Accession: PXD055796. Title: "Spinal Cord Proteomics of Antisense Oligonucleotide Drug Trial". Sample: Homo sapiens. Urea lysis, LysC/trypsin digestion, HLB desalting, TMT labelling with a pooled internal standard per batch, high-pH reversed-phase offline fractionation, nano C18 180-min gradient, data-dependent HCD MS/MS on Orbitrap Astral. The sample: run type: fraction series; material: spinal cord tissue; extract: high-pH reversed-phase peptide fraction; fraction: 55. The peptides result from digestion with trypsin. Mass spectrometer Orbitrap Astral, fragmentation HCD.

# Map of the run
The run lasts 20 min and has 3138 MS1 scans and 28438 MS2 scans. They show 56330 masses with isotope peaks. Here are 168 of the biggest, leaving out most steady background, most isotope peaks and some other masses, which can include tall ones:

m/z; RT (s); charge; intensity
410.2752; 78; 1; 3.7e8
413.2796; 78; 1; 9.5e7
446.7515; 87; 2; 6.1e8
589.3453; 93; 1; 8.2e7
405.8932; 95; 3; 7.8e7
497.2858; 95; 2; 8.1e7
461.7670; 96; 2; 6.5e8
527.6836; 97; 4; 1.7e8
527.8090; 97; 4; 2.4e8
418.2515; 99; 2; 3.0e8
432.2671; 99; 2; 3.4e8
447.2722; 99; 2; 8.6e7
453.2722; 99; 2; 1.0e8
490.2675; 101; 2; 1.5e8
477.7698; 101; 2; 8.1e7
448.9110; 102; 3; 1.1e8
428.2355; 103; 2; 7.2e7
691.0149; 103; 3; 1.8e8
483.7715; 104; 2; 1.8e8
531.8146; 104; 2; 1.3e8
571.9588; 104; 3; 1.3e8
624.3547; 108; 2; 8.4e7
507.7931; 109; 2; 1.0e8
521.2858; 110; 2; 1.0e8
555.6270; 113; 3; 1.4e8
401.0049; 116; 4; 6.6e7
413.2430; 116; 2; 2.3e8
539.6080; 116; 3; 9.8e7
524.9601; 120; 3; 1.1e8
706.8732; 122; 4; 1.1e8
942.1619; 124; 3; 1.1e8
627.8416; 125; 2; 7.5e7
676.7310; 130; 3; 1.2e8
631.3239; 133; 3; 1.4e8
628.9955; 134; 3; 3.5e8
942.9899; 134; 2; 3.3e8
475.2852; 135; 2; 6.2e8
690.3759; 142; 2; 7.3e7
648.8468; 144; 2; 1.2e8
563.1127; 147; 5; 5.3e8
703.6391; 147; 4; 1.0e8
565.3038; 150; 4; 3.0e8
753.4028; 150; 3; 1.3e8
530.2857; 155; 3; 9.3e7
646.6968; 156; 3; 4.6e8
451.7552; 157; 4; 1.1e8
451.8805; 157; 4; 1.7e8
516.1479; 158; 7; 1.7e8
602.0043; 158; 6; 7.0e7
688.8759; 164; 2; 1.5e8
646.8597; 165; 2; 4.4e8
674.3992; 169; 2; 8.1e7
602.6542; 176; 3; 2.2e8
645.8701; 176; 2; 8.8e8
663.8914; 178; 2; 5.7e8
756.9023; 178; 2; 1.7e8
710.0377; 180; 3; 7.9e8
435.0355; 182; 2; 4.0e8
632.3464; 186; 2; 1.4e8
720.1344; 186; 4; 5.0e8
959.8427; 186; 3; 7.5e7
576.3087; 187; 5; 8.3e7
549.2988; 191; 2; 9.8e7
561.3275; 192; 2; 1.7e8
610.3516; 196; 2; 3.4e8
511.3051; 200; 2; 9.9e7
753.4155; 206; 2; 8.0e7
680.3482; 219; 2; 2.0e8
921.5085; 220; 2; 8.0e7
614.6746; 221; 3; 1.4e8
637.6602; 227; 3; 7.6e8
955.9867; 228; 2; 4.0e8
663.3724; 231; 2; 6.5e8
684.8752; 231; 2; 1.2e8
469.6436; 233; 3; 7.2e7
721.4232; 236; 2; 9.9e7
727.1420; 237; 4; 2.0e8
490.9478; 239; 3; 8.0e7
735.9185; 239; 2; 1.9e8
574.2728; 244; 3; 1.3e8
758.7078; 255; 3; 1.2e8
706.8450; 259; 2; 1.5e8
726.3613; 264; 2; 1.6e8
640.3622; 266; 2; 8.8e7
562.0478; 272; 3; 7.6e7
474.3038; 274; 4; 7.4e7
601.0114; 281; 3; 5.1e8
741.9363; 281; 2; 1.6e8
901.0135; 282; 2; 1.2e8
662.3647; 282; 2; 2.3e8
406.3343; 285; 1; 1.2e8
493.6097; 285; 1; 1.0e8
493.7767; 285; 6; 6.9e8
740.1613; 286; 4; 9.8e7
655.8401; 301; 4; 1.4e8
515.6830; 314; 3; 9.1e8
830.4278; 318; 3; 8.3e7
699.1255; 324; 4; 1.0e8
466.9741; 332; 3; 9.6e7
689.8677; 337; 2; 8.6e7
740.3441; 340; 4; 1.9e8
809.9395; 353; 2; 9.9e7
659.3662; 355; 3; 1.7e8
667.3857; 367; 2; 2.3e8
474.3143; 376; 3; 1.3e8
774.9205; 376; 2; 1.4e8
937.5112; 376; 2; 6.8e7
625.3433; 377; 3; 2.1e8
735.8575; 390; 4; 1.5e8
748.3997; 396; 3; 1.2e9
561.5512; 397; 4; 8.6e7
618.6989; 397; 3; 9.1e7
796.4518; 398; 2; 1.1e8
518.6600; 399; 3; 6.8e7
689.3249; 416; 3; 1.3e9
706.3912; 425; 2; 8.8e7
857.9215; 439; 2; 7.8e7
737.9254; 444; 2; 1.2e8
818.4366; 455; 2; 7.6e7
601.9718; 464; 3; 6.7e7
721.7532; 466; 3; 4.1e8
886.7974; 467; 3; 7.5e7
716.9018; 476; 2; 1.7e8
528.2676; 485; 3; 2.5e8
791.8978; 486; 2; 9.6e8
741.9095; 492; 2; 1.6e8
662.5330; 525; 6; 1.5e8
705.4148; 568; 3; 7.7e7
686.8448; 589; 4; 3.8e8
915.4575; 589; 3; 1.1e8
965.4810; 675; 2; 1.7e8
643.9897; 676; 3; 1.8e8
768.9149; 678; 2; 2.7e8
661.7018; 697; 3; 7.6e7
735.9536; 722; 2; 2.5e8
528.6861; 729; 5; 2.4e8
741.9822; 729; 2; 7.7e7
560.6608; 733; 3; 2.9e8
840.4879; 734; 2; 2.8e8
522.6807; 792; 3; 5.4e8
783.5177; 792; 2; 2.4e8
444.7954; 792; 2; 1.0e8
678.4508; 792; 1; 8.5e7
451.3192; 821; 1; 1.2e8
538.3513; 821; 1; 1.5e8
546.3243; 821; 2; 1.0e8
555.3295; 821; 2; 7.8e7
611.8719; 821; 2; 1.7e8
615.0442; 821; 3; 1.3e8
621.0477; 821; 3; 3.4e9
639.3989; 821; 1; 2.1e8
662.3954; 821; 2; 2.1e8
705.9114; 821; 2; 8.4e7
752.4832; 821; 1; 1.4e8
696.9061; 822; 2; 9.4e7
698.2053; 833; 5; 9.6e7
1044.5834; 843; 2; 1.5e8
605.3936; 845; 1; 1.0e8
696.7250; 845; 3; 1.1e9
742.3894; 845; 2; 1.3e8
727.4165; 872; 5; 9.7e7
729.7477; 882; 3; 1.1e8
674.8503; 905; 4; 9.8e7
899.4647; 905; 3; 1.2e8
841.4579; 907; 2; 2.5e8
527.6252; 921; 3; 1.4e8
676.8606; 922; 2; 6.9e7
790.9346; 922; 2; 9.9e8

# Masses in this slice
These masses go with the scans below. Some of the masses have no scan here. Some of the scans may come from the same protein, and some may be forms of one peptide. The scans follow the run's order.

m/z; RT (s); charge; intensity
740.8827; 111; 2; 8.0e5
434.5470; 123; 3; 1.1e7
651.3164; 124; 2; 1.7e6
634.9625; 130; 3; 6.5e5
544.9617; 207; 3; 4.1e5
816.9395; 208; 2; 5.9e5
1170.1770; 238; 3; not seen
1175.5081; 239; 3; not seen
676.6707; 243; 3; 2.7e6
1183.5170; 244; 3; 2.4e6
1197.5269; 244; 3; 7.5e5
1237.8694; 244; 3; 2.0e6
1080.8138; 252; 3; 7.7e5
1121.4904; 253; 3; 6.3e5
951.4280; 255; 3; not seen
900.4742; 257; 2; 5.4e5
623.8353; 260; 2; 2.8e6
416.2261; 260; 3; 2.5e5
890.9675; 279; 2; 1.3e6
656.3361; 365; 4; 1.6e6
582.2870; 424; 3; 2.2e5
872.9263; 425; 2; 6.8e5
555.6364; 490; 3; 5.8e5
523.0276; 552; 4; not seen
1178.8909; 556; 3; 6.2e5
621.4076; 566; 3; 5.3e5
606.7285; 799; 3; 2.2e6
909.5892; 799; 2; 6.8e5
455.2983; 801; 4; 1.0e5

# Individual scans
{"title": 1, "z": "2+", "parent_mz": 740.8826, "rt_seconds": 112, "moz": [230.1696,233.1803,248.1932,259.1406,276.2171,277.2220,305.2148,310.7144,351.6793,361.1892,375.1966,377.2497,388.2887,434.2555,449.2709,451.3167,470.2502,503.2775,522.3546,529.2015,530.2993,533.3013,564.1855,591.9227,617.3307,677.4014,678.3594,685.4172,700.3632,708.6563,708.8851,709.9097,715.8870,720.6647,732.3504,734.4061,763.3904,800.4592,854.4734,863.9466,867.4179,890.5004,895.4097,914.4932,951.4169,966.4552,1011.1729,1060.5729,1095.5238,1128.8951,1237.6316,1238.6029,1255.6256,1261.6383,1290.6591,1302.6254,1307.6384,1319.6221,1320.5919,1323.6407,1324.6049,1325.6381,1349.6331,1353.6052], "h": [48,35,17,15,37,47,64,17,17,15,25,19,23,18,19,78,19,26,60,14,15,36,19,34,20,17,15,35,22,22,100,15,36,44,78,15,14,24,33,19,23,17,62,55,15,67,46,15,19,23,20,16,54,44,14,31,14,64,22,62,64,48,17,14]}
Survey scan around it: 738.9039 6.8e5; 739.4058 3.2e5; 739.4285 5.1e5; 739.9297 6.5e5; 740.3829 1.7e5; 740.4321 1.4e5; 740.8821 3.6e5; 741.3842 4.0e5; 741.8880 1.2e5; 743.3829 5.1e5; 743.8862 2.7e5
Fragment ions: 451.32 y1 | 522.35 y2 | 685.42 y3 | 914.49 y5 | 503.28 b2-64 | 895.41 b5-64 | 708.89 precursor-64(2+) | 305.21 whole tag
Assignment: [+304.2071]-M[+15.9949]DNDYAK[+304.2071]
Reliability: 85%
From: Gamma-soluble NSF attachment protein (NAPG, Q99747)

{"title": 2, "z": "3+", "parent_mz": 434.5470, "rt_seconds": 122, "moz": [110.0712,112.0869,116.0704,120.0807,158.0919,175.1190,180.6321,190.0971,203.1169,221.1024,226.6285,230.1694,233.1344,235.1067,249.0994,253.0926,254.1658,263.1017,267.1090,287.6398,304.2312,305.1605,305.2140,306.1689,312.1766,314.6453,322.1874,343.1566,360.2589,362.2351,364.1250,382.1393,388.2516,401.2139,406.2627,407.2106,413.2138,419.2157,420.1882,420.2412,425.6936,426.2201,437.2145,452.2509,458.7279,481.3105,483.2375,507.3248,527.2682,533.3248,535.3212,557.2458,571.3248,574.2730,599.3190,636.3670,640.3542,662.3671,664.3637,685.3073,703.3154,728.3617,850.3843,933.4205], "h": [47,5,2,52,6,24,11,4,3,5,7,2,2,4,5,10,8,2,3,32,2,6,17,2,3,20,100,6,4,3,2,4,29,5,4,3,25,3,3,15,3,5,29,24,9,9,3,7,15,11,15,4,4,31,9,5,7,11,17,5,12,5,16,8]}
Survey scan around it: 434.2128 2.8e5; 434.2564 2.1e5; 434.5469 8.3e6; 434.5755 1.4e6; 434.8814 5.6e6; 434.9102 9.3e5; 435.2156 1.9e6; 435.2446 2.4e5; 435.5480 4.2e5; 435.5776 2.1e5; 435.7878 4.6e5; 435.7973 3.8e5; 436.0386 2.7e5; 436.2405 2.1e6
Fragment ions: 175.12 y1 | 322.19 y2 | 437.21 y3 | 574.27 y4 | 287.64 y4(2+) | 703.32 y5 | 850.38 y6 | 425.69 y6(2+) | 452.25 b1 | 599.32 b2 | 728.36 b3 | 158.09 y1-17 | 305.16 y2-17 | 420.19 y3-17 | 557.25 y4-17 | 685.31 y5-18 | 343.16 y5-18(2+) | 535.32 b2-64 | 664.36 b3-64 | 571.32 a2 | 413.21 precursor-64(3+) | 235.11 DF-28 internal | 249.10 EH-18 internal | 253.09 HD internal | 263.10 DF internal | 267.11 EH internal | 110.07 imm(H) | 112.09 imm(R-17) | 120.08 imm(F) | 305.21 whole tag
Assignment: [+304.2071]-M[+15.9949]FEHDFR
Reliability: 99%
From: Versican core protein (VCAN, P13611)

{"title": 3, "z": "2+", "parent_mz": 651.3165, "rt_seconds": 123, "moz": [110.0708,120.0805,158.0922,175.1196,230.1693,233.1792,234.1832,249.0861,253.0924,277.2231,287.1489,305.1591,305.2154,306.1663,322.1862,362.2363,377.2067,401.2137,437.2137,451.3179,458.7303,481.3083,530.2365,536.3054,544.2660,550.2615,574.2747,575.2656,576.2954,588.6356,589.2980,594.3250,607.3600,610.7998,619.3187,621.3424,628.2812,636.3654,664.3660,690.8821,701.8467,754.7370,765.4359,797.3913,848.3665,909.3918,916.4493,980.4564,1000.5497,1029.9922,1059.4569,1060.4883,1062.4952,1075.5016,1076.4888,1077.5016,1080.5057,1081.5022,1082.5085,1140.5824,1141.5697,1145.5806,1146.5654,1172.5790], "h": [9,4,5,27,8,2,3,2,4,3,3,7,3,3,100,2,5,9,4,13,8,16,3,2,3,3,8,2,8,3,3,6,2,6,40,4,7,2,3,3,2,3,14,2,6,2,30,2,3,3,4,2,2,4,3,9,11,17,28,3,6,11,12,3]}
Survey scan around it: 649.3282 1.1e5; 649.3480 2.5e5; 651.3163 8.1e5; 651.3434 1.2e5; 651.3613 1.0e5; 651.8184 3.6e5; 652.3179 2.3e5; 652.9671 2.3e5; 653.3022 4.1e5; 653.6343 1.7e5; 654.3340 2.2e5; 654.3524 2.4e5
Same neutral mass as scan 2, at another charge and at about the same time. Shared peaks include that scan's y1, y2, y3 and y4.
Fragment ions: 175.12 y1 | 322.19 y2 | 437.21 y3 | 574.27 y4 | 980.46 b5 | 158.09 y1-17 | 305.16 y2-17 | 664.37 b3-64 | 916.45 b5-64 | 619.32 precursor-64(2+) | 110.07 imm(H) | 120.08 imm(F) | 305.22 whole tag
Assignment: [+304.2071]-M[+15.9949]FEHDFR
Reliability: 99%
From: Versican core protein (VCAN, P13611)

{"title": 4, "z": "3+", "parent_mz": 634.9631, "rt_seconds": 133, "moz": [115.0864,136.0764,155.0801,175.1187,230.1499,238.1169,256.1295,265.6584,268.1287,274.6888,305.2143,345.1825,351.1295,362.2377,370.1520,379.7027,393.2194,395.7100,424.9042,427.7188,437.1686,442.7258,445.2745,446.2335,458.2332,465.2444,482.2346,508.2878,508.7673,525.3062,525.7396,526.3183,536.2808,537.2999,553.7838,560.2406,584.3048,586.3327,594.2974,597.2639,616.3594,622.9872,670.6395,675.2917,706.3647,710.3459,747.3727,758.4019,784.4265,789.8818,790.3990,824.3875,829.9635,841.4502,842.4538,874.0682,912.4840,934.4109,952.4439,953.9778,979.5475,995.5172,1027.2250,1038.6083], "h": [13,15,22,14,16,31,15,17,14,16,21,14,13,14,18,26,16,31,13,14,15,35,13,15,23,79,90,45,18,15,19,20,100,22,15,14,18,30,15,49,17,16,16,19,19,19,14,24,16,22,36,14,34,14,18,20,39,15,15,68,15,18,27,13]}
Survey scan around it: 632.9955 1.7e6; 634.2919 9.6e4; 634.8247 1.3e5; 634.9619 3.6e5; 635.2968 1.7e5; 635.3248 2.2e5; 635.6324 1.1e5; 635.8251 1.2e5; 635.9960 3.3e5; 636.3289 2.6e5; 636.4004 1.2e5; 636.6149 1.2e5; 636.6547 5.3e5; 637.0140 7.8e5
Fragment ions: 175.12 y1 | 482.23 y4 | 597.26 y5 | 710.35 y6 | 824.39 y7 | 952.44 y8 | 465.24 b1 | 536.28 b2 | 675.29 y12-18(2+) | 508.29 a2 | 238.12 PGT-18 internal | 256.13 PGT internal | 136.08 imm(Y) | 305.21 whole tag
Assignment: [+304.2071]-C[+57.0215]APGTC[+57.0215]QNLDGSYR
Reliability: 99%
From: Fibrillin-1 (FBN1, P35555)

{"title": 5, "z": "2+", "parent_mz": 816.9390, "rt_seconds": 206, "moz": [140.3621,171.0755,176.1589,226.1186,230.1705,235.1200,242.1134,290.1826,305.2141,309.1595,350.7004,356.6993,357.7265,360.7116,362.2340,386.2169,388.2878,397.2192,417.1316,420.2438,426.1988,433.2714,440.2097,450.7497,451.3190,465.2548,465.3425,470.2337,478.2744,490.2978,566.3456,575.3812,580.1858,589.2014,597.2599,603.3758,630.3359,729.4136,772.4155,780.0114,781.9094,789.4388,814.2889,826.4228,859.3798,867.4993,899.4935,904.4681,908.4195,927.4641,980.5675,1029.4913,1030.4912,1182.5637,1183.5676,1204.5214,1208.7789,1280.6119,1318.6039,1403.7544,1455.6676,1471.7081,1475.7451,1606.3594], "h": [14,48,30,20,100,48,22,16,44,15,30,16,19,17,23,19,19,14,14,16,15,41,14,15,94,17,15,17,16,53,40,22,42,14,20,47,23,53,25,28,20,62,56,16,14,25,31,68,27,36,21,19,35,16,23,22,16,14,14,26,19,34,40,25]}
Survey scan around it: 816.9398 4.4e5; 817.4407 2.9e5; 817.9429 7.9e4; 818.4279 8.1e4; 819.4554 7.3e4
Fragment ions: 451.32 y1 | 566.35 y2 | 729.41 y3 | 1030.49 y6 | 433.27 b1 | 490.30 b2 | 603.38 b3 | 789.44 b5 | 904.47 b6 | 1182.56 b8 | 826.42 y4-18 | 1183.57 y8-17 | 772.42 b5-17 | 575.38 a3 | 305.21 whole tag
Assignment: [+304.2071]-QGIADDYDK[+304.2071]
Reliability: 99%
From: Eukaryotic translation initiation factor 1b (EIF1B, O60739) (or a close relative)

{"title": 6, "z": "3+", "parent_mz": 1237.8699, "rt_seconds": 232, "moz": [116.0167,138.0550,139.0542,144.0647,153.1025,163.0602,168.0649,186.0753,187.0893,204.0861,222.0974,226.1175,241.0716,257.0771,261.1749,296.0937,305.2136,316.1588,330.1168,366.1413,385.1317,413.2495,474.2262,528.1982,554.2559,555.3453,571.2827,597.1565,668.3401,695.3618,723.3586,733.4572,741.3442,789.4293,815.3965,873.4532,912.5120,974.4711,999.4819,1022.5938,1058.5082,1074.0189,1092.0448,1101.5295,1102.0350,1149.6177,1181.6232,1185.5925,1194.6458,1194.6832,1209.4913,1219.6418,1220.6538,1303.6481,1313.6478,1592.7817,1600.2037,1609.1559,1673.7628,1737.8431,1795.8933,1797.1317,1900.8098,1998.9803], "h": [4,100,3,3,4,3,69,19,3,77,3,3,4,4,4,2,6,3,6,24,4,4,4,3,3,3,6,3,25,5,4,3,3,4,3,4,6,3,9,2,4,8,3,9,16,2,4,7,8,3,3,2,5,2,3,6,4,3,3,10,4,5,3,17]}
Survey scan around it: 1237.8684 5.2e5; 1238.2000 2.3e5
Fragment ions: 474.23 y4 | 571.28 y5 | 668.34 y6 | 815.40 y7 | 1101.53 y10 | 695.36 b3 | 554.26 y5-17 | 138.06 oxonium HexNAc fragment | 144.06 oxonium HexNAc fragment | 168.06 oxonium HexNAc-2H2O | 186.08 oxonium HexNAc-H2O | 204.09 oxonium HexNAc | 366.14 oxonium HexHexNAc | 528.20 oxonium Hex2HexNAc | 1795.89 Y0 | 1998.98 Y1 | 305.21 whole tag
Assignment: [+304.2071]-FENQTGFPPPDSR with an N-glycan of about 1915 Da, composition not settled, taking the precursor as the M+1 isotope peak
Reliability: 90%
From: Versican core protein (VCAN, P13611)

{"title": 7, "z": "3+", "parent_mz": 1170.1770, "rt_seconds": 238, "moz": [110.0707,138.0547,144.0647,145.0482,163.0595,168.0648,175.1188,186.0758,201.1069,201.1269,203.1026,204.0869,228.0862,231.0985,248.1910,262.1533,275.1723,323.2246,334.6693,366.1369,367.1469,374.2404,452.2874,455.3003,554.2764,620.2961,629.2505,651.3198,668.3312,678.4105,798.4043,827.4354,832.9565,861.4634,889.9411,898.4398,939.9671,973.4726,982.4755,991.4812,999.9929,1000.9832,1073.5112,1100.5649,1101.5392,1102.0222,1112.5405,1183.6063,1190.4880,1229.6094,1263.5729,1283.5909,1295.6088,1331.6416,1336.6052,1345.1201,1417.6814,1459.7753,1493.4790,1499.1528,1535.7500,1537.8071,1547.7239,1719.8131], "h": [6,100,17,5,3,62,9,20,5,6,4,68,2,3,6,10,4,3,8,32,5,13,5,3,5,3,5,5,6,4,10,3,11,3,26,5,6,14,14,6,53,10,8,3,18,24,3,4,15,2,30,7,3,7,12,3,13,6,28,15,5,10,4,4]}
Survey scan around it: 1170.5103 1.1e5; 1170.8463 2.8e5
Fragment ions: 175.12 y1 | 262.15 y2 | 668.33 y6 | 334.67 y6(2+) | 973.47 y9 | 1101.54 y10 | 452.29 b1 | 651.32 y6-17 | 138.05 oxonium HexNAc fragment | 144.06 oxonium HexNAc fragment | 168.06 oxonium HexNAc-2H2O | 186.08 oxonium HexNAc-H2O | 204.09 oxonium HexNAc | 366.14 oxonium HexHexNAc | 898.44 Y0(2+) | 999.99 Y1(2+) | 1263.57 Y4(2+)
Assignment: [+304.2071]-FENQTGFPPPDSR with an N-glycan of about 1712 Da, composition not settled, taking the precursor as the M+1 isotope peak
Reliability: 90%
From: Versican core protein (VCAN, P13611)

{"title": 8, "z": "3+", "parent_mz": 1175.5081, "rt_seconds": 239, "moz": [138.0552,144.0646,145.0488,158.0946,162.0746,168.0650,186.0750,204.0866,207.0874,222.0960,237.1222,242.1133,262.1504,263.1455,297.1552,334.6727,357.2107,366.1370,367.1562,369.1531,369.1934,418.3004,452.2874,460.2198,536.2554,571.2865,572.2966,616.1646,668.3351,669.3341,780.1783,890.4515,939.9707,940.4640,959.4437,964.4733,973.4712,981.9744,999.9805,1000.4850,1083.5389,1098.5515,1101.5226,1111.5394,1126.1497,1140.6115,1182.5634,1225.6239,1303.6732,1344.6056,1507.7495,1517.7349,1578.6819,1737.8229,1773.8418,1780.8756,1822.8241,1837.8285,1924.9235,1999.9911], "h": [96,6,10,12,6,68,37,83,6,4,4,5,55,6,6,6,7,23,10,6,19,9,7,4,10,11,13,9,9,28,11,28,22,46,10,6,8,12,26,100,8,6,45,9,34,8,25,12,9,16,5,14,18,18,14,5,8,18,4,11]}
Fragment ions: 262.15 y2 | 571.29 y5 | 668.34 y6 | 334.67 y6(2+) | 973.47 y9 | 1101.52 y10 | 1344.61 y12 | 452.29 b1 | 1225.62 b8 | 158.09 y1-17 | 1083.54 y10-18 | 964.47 b6-17 | 1111.54 b7-17 | 1517.73 b11-17 | 138.06 oxonium HexNAc fragment | 144.06 oxonium HexNAc fragment | 168.07 oxonium HexNAc-2H2O | 186.08 oxonium HexNAc-H2O | 204.09 oxonium HexNAc | 366.14 oxonium HexHexNAc | 999.98 Y1(2+) | 1182.56 Y3(2+)
Assignment: [+304.2071]-FENQTGFPPPDSR plus an N-glycan near 1728 Da; its composition is open, taking the precursor as the M+1 isotope peak
Reliability: 90%
From: Versican core protein (VCAN, P13611)

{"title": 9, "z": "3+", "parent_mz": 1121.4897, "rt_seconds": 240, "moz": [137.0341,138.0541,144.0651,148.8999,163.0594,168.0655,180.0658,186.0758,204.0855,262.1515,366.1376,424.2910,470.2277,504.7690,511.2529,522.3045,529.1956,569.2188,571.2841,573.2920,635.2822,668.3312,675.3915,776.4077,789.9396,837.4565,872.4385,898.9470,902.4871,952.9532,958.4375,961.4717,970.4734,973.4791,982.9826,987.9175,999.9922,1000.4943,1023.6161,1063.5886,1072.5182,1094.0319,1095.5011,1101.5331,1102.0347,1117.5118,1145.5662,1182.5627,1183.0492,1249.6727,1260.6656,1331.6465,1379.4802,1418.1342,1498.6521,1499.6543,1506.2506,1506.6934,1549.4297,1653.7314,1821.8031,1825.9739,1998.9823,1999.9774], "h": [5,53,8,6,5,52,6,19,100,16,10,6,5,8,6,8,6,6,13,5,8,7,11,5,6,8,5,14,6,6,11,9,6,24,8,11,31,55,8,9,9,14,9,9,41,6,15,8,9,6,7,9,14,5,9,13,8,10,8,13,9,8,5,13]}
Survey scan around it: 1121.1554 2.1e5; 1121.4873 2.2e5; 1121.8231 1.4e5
Fragment ions: 262.15 y2 | 571.28 y5 | 668.33 y6 | 872.44 y8 | 973.48 y9 | 1101.53 y10 | 424.29 a1 | 138.05 oxonium HexNAc fragment | 144.07 oxonium HexNAc fragment | 168.07 oxonium HexNAc-2H2O | 186.08 oxonium HexNAc-H2O | 204.09 oxonium HexNAc | 366.14 oxonium HexHexNAc | 999.99 Y1(2+) | 1182.56 Y3(2+) | 1998.98 Y1 | 1000.49 Y1(2+)+i | 1999.98 Y1+i
Assignment: [+304.2071]-FEN[+1565.5601]QTGFPPPDSR via the M+1 peak
Reliability: 90%
From: Versican core protein (VCAN, P13611)

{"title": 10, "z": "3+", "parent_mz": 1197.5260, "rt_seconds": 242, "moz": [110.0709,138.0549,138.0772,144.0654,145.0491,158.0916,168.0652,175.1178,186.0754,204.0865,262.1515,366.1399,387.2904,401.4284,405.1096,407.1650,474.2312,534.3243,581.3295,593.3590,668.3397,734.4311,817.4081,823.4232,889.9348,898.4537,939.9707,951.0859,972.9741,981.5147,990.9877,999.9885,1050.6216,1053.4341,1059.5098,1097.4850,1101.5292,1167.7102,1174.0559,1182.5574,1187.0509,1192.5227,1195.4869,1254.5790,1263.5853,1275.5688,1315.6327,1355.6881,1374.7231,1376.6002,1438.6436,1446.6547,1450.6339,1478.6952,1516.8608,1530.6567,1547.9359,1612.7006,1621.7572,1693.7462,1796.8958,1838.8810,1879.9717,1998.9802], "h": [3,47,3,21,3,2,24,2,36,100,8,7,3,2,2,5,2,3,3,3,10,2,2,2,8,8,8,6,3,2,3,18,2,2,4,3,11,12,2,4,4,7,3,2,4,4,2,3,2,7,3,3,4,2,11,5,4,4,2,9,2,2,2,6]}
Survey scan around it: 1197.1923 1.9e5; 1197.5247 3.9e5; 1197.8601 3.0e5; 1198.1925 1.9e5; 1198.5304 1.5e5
Fragment ions: 175.12 y1 | 262.15 y2 | 474.23 y4 | 668.34 y6 | 1101.53 y10 | 581.33 b2 | 823.42 b4 | 981.51 b6 | 1621.76 b12 | 158.09 y1-17 | 138.05 oxonium HexNAc fragment | 144.07 oxonium HexNAc fragment | 168.07 oxonium HexNAc-2H2O | 186.08 oxonium HexNAc-H2O | 204.09 oxonium HexNAc | 366.14 oxonium HexHexNAc | 898.45 Y0(2+) | 999.99 Y1(2+) | 1182.56 Y3(2+) | 1263.59 Y4(2+) | 1998.98 Y1
Assignment: [+304.2071]-FENQTGFPPPDSR plus an N-glycan near 1794 Da; its composition is open, taking the precursor as the M+1 isotope peak
Reliability: 90%
From: Versican core protein (VCAN, P13611)

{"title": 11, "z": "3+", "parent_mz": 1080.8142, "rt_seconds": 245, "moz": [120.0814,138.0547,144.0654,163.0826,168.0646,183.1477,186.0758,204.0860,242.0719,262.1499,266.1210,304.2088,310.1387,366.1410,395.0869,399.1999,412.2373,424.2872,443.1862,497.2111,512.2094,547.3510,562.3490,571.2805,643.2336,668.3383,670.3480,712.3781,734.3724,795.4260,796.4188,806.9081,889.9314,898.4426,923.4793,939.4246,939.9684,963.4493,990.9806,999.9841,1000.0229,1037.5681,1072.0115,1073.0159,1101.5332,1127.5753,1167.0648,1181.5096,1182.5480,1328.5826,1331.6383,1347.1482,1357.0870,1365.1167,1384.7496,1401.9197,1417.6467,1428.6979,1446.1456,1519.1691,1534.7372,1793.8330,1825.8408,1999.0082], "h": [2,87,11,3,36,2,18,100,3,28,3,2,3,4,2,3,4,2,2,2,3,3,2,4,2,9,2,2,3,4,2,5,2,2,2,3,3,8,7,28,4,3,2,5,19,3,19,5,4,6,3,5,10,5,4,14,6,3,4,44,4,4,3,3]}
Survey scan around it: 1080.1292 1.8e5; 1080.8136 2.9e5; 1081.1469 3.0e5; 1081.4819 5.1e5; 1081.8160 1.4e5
Fragment ions: 262.15 y2 | 571.28 y5 | 668.34 y6 | 1101.53 y10 | 1534.74 b11 | 399.20 y7-18(2+) | 424.29 a1 | 138.05 oxonium HexNAc fragment | 144.07 oxonium HexNAc fragment | 168.06 oxonium HexNAc-2H2O | 186.08 oxonium HexNAc-H2O | 204.09 oxonium HexNAc | 366.14 oxonium HexHexNAc | 898.44 Y0(2+) | 999.98 Y1(2+) | 1073.02 Y1+Fuc(2+) | 1182.55 Y3(2+) | 1999.01 Y1 | 310.14 PPD internal | 120.08 imm(F)
Assignment: [+304.2071]-FEN[+1444.5339]QTGFPPPDSR
Reliability: 90%
From: Versican core protein (VCAN, P13611)

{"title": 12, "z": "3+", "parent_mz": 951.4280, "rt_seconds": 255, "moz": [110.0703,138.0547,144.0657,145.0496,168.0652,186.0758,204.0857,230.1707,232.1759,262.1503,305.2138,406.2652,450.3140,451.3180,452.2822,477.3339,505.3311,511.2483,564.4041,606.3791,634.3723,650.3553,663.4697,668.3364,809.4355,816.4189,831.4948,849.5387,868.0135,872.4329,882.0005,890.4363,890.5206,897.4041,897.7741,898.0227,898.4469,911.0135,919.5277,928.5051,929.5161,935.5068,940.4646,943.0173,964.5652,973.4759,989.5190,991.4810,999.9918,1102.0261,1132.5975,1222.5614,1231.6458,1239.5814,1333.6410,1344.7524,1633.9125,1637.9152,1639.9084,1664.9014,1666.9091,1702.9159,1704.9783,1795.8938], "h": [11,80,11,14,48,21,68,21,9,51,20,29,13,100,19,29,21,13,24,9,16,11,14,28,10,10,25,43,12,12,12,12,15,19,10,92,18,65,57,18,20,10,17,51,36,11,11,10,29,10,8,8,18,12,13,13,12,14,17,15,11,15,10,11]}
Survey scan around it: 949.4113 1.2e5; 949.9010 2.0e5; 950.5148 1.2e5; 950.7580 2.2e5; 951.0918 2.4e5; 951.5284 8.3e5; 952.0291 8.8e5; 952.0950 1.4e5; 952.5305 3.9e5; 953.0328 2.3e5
Fragment ions: 262.15 y2 | 668.34 y6 | 872.43 y8 | 973.48 y9 | 452.28 b1 | 138.05 oxonium HexNAc fragment | 144.07 oxonium HexNAc fragment | 168.07 oxonium HexNAc-2H2O | 186.08 oxonium HexNAc-H2O | 204.09 oxonium HexNAc | 898.45 Y0(2+) | 999.99 Y1(2+) | 1795.89 Y0 | 305.21 whole tag
Assignment: [+304.2071]-FEN[+1054.3700]QTGFPPPDSR via the M+2 peak
Reliability: 90%
From: Versican core protein (VCAN, P13611)

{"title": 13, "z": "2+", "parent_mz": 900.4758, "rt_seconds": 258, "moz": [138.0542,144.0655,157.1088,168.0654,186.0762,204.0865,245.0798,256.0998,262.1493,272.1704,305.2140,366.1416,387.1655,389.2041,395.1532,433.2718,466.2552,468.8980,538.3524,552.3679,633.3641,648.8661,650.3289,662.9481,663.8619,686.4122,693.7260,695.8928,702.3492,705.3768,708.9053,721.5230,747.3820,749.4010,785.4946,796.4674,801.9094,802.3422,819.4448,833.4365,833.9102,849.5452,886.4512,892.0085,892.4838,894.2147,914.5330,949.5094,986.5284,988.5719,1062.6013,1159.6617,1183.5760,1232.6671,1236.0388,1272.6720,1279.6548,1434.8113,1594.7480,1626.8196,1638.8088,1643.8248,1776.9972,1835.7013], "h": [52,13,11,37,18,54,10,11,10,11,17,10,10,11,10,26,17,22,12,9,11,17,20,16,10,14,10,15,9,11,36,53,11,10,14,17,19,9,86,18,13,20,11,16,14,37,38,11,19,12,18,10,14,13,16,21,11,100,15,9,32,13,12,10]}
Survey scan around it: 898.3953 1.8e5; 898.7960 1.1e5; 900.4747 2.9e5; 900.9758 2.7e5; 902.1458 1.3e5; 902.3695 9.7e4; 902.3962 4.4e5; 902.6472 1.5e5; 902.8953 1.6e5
Fragment ions: 272.17 y2 | 686.41 y6 | 785.49 y7 | 914.53 y8 | 650.33 b3 | 749.40 b4 | 949.51 b6 | 1062.60 b7 | 157.11 y1-18 | 138.05 oxonium HexNAc fragment | 144.07 oxonium HexNAc fragment | 168.07 oxonium HexNAc-2H2O | 186.08 oxonium HexNAc-H2O | 204.09 oxonium HexNAc | 366.14 oxonium HexHexNAc | 819.44 Y1(2+) | 1434.81 Y0 | 305.21 whole tag
Assignment: [+304.2071]-TDEVVTLTPR and O-linked sugar of composition HexNAc1Hex1 (+365.132 Da), position not fixed by the fragments
Reliability: 90%
From: Versican core protein (VCAN, P13611)

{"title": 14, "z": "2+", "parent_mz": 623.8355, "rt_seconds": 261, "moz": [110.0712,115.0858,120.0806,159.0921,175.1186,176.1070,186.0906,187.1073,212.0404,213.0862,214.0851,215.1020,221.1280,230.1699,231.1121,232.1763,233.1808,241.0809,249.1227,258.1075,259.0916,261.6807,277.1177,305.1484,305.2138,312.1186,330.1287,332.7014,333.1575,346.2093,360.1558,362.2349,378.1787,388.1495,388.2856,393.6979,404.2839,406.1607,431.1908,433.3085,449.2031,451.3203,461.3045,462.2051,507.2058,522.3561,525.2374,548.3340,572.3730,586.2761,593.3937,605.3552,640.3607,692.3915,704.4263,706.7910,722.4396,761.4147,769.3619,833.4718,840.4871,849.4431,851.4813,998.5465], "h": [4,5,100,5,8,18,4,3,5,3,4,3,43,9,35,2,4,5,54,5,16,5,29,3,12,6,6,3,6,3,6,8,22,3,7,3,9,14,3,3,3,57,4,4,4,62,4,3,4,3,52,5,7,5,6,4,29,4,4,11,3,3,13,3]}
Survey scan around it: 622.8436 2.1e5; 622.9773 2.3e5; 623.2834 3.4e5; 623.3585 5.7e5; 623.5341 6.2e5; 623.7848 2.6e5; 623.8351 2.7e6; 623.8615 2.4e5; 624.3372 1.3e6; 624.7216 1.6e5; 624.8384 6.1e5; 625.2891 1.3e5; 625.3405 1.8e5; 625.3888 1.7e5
Fragment ions: 451.32 y1 | 522.36 y2 | 593.39 y3 | 722.44 y4 | 851.48 y5 | 998.55 y6 | 249.12 b2 | 525.24 b4 | 433.31 y1-18 | 704.43 y4-18 | 833.47 y5-18 | 231.11 b2-18 | 378.18 b3-18 | 221.13 a2 | 241.08 EE-18 internal | 259.09 EE internal | 277.12 FE internal | 312.12 EEA-18 internal | 330.13 EEA internal | 388.15 FEE-18 internal | 406.16 FEE internal | 507.21 TFEE internal | 120.08 imm(F) | 305.21 whole tag
Assignment: FTFEEAAK[+304.2071]
Reliability: 99%
From: Versican core protein (VCAN, P13611)

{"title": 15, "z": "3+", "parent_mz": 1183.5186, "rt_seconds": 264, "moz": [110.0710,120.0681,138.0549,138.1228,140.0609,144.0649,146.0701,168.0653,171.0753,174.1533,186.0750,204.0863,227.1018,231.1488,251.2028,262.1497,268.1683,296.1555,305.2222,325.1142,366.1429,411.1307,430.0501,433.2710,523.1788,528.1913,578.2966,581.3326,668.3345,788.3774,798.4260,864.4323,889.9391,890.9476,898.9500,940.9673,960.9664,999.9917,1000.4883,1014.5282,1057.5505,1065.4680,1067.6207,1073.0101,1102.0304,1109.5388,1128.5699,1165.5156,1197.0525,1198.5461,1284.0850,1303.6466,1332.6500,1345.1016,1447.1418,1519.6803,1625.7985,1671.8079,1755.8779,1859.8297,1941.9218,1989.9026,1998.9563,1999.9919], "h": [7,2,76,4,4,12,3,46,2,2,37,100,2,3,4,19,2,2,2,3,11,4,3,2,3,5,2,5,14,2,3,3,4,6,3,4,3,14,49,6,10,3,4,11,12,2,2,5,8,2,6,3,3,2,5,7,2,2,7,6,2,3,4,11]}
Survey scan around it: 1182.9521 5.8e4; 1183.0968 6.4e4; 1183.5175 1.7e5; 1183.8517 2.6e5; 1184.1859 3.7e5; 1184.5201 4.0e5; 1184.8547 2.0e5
Fragment ions: 262.15 y2 | 668.33 y6 | 581.33 b2 | 1128.57 b7 | 1198.55 y11-17 | 138.05 oxonium HexNAc fragment | 144.06 oxonium HexNAc fragment | 168.07 oxonium HexNAc-2H2O | 186.08 oxonium HexNAc-H2O | 204.09 oxonium HexNAc | 366.14 oxonium HexHexNAc | 528.19 oxonium Hex2HexNAc | 999.99 Y1(2+) | 1073.01 Y1+Fuc(2+) | 1998.96 Y1
Assignment: [+304.2071]-FENQTGFPPPDSR carrying about 1753 Da of N-glycan of unsettled composition
Reliability: 90%
From: Versican core protein (VCAN, P13611)

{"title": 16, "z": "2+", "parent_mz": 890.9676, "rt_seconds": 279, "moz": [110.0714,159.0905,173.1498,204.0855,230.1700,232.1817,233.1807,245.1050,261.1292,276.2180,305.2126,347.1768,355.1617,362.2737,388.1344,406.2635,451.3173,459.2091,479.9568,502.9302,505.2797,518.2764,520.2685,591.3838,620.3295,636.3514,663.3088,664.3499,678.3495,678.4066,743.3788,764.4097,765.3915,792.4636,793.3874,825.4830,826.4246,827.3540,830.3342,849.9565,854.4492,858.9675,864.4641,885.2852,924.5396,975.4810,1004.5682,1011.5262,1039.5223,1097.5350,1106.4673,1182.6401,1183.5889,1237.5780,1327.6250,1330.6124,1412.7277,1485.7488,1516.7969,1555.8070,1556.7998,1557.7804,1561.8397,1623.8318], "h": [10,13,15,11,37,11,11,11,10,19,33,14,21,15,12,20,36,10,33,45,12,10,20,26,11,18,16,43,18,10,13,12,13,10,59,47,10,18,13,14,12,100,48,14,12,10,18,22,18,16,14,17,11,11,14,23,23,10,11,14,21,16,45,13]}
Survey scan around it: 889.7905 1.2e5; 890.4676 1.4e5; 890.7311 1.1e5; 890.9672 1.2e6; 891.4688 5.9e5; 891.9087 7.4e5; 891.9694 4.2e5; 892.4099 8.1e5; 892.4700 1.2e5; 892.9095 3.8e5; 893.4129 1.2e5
Fragment ions: 451.32 y1 | 406.26 b1 | 664.35 b3 | 793.39 b4 | 1039.52 b6 | 1183.59 b8 | 1330.61 b9 | 678.41 y4-64 | 924.54 y6-64 | 636.35 a3 | 765.39 a4 | 1011.53 a6 | 858.97 precursor-64(2+) | 305.21 whole tag
Assignment: [+304.2071]-TEEEVFSGM[+15.9949]K[+304.2071]
Reliability: 99%
From: Versican core protein (VCAN, P13611)

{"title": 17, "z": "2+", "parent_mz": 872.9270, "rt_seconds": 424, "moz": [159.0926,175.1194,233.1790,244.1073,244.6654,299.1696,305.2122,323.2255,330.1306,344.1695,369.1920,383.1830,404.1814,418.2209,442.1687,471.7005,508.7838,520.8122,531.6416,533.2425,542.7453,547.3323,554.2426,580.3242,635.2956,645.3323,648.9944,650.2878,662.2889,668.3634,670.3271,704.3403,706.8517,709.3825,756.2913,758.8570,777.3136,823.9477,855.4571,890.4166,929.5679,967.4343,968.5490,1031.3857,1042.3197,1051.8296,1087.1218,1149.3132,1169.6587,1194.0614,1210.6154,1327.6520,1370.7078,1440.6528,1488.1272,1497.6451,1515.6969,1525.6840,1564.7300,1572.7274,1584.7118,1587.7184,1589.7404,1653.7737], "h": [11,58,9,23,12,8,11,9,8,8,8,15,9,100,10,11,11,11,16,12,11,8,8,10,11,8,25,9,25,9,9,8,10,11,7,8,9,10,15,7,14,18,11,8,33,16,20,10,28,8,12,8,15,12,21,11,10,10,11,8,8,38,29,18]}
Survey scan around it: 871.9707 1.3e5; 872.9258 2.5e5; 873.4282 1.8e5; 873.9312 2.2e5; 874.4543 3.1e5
Fragment ions: 175.12 y1 | 418.22 y3 | 533.24 y4 | 662.29 y5 | 777.31 y6 | 890.42 y7 | 580.32 b3 | 855.46 b5 | 968.55 b6 | 1327.65 b9 | 344.17 y2-17 | 709.38 b4-18 | 159.09 imm(W)
Assignment: [+304.2071]-SSTFQIDEDGWR
Reliability: 99%
From: Laminin subunit gamma-1 (LAMC1, P11047)

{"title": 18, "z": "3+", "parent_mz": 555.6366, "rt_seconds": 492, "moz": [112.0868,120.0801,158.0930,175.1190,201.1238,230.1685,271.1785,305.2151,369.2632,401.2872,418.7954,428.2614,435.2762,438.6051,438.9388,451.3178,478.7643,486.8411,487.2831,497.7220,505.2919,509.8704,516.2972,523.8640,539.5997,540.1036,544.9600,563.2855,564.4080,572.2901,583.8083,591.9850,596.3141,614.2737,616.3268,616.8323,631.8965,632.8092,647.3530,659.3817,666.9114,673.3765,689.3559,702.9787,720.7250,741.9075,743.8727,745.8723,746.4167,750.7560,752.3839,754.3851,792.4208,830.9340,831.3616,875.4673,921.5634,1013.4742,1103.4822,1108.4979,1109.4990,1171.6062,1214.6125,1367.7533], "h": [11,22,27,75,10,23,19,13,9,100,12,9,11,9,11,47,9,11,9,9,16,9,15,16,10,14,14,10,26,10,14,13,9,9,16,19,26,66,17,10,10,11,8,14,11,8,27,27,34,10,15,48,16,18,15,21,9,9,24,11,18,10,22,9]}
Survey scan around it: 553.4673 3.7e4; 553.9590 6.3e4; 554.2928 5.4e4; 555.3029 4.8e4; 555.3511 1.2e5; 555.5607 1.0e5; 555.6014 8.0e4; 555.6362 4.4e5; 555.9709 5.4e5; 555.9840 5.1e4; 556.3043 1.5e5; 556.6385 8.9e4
Fragment ions: 175.12 y1 | 401.29 y3 | 647.35 y5 | 746.42 y6 | 875.47 y7 | 616.33 y10(2+) | 505.29 b2 | 632.81 b8(2+) | 689.36 b9(2+) | 158.09 y1-17 | 271.18 y2-17 | 572.29 y9-17(2+) | 1214.61 y10-17 | 487.28 b2-18 | 112.09 imm(R-17) | 305.22 whole tag | 616.83 y10(2+)+i
Assignment: [+304.2071]-EAEREVMDLLR
Reliability: 99%
From: Laminin subunit gamma-1 (LAMC1, P11047)

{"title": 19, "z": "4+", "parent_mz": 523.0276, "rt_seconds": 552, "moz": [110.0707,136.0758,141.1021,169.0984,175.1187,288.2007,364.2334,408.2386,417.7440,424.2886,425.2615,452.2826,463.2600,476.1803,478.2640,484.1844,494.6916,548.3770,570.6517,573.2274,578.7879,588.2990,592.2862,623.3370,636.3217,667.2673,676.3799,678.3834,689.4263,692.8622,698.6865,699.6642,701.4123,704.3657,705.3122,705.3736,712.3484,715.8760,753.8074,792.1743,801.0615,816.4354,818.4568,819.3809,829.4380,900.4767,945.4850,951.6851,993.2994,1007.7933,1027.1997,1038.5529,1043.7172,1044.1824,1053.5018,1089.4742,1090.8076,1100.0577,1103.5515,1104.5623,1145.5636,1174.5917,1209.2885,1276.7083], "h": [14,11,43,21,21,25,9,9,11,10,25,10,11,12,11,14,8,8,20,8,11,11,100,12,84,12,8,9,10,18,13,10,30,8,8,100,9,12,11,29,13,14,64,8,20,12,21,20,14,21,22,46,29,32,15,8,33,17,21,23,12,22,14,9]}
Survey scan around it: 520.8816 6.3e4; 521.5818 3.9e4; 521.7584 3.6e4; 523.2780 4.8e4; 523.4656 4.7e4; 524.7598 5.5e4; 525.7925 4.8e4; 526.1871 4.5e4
Fragment ions: 175.12 y1 | 288.20 y2 | 425.26 y3 | 701.41 y5 | 816.44 y6 | 945.49 y7 | 1103.55 y9 | 1174.59 y10 | 636.32 y11(2+) | 692.86 y12(2+) | 592.29 b3 | 705.37 b4 | 818.46 b5 | 408.24 y3-17 | 578.79 y10-18(2+) | 141.10 PA-28 internal | 169.10 PA internal | 364.23 IHI internal | 110.07 imm(H) | 136.08 imm(Y) | 1104.56 y9+i
Assignment: [+304.2071]-GDDLLPAGTEDYIHIR
Reliability: 99%
From: Eukaryotic translation initiation factor 1b (EIF1B, O60739) (or a close relative)

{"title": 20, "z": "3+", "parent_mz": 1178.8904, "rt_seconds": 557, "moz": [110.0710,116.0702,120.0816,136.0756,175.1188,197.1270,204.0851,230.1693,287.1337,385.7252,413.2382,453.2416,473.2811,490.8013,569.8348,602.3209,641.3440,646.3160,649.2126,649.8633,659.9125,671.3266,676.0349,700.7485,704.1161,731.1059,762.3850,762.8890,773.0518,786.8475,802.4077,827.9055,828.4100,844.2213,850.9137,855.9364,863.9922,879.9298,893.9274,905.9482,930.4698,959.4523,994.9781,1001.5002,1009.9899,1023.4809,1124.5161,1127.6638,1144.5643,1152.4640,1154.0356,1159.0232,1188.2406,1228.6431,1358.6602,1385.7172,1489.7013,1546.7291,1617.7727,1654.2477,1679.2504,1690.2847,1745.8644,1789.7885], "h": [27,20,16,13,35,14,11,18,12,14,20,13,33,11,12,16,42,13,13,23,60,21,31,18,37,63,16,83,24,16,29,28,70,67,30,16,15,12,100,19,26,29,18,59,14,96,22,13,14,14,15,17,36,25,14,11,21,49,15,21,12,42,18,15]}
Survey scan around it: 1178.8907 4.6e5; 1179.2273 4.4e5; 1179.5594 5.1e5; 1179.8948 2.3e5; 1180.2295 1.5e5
Fragment ions: 175.12 y1 | 473.28 y4 | 602.32 y5 | 802.41 y7 | 930.47 y8 | 1001.50 y9 | 1358.66 y13 | 1489.70 y14 | 1546.73 y15 | 1617.77 y16 | 490.80 b3(2+) | 641.34 b6(2+) | 762.89 b8(2+) | 828.41 b9(2+) | 893.93 b10(2+) | 959.45 b11(2+) | 994.98 b12(2+) | 1023.48 b13(2+) | 1124.52 b15(2+) | 671.33 y13-17(2+) | 1159.02 b16-18(2+) | 287.13 ASQ internal
Assignment: [+304.2071]-K[+304.2071]QDDADQDMMMAGMASQAAQEAEINAR
Reliability: 99%
From: Laminin subunit gamma-1 (LAMC1, P11047)

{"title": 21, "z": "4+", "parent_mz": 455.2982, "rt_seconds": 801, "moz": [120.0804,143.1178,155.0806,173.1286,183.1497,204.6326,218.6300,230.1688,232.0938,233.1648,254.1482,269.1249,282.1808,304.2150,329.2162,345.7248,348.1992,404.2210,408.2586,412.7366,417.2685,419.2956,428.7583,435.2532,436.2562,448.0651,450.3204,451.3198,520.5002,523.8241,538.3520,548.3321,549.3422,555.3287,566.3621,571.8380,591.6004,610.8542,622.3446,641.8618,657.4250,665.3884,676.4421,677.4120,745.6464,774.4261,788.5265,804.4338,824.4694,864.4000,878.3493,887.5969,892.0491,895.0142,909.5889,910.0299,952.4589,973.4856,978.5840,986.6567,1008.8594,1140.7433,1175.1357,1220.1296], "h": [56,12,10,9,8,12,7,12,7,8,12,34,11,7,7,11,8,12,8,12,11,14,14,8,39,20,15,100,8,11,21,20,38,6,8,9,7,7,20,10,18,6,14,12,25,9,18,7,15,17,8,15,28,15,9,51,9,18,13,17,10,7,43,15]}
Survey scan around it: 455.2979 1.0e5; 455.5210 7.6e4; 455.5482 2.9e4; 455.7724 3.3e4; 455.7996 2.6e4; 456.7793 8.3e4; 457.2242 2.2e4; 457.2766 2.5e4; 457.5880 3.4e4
Fragment ions: 451.32 y1 | 788.53 b5 | 887.60 b6 | 986.66 b7 | 1140.74 b9 | 408.26 y6-17(2+) | 657.43 b4-18
Assignment: [+304.2071]-LGLSLVVPGGGIK[+304.2071]
Reliability: 90%
From: Gamma-soluble NSF attachment protein (NAPG, Q99747)

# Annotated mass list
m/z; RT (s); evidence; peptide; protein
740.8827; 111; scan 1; [+304.2071]-M[+15.9949]DNDYAK[+304.2071]; NAPG
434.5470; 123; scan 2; [+304.2071]-M[+15.9949]FEHDFR; VCAN
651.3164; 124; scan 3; [+304.2071]-M[+15.9949]FEHDFR; VCAN
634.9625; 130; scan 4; [+304.2071]-C[+57.0215]APGTC[+57.0215]QNLDGSYR; FBN1
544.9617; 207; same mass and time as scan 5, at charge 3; [+304.2071]-QGIADDYDK[+304.2071]; EIF1B (or a close relative)
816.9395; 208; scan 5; [+304.2071]-QGIADDYDK[+304.2071]; EIF1B (or a close relative)
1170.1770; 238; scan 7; [+304.2071]-FENQTGFPPPDSR carrying about 1712 Da of N-glycan of unsettled composition, taking the precursor as the M+1 isotope peak; VCAN
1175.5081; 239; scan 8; [+304.2071]-FENQTGFPPPDSR plus an N-glycan near 1728 Da; its composition is open, taking the precursor as the M+1 isotope peak; VCAN
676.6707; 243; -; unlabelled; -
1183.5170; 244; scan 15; [+304.2071]-FENQTGFPPPDSR plus an N-glycan near 1753 Da; its composition is open; VCAN
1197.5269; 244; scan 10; [+304.2071]-FENQTGFPPPDSR with an N-glycan of about 1794 Da, composition not settled, taking the precursor as the M+1 isotope peak; VCAN
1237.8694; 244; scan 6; [+304.2071]-FENQTGFPPPDSR, glycosylated (about 1915 Da of glycan, composition uncertain), taking the precursor as the M+1 isotope peak; VCAN
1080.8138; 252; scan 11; [+304.2071]-FEN[+1444.5339]QTGFPPPDSR; VCAN
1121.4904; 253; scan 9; [+304.2071]-FEN[+1565.5601]QTGFPPPDSR via the M+1 peak; VCAN
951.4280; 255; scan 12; [+304.2071]-FEN[+1054.3700]QTGFPPPDSR via the M+2 peak; VCAN
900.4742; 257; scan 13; [+304.2071]-TDEVVTLTPR with O-linked sugar of composition HexNAc1Hex1 (+365.132 Da) (unlocalised); VCAN
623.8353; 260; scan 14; FTFEEAAK[+304.2071]; VCAN
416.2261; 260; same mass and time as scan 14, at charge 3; FTFEEAAK[+304.2071]; VCAN
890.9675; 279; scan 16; [+304.2071]-TEEEVFSGM[+15.9949]K[+304.2071]; VCAN
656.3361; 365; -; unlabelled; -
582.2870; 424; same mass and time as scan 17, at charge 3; [+304.2071]-SSTFQIDEDGWR; LAMC1
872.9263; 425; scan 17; [+304.2071]-SSTFQIDEDGWR; LAMC1
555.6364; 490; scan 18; [+304.2071]-EAEREVMDLLR; LAMC1
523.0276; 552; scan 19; [+304.2071]-GDDLLPAGTEDYIHIR; EIF1B (or a close relative)
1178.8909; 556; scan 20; [+304.2071]-K[+304.2071]QDDADQDMMMAGMASQAAQEAEINAR; LAMC1
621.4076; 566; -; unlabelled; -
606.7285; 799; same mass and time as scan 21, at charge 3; [+304.2071]-LGLSLVVPGGGIK[+304.2071]; NAPG
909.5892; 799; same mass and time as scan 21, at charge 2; [+304.2071]-LGLSLVVPGGGIK[+304.2071]; NAPG
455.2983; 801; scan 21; [+304.2071]-LGLSLVVPGGGIK[+304.2071]; NAPG

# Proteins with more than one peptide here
- Scans 1 and 21: 2 peptides of Gamma-soluble NSF attachment protein (NAPG, Q99747). These scans cover residues 262-281 of its 312 residues.
- Scans 2, 3, 6, 7, 8, 9, 10, 11, 12, 13, 14, 15 and 16: 5 peptides of Versican core protein (VCAN, P13611). These scans cover residues 261-268, 328-340, 716-725, 1116-1125 and 3232-3238 of its 3396 residues.
- Scans 5 and 19: 2 peptides of Eukaryotic translation initiation factor 1b (EIF1B, O60739). These scans cover residues 19-34 and 48-56 of its 113 residues. Each could also come from a close relative.
- Scans 17, 18 and 20: 3 peptides of Laminin subunit gamma-1 (LAMC1, P11047). These scans cover residues 516-527, 1077-1087 and 1478-1504 of its 1609 residues.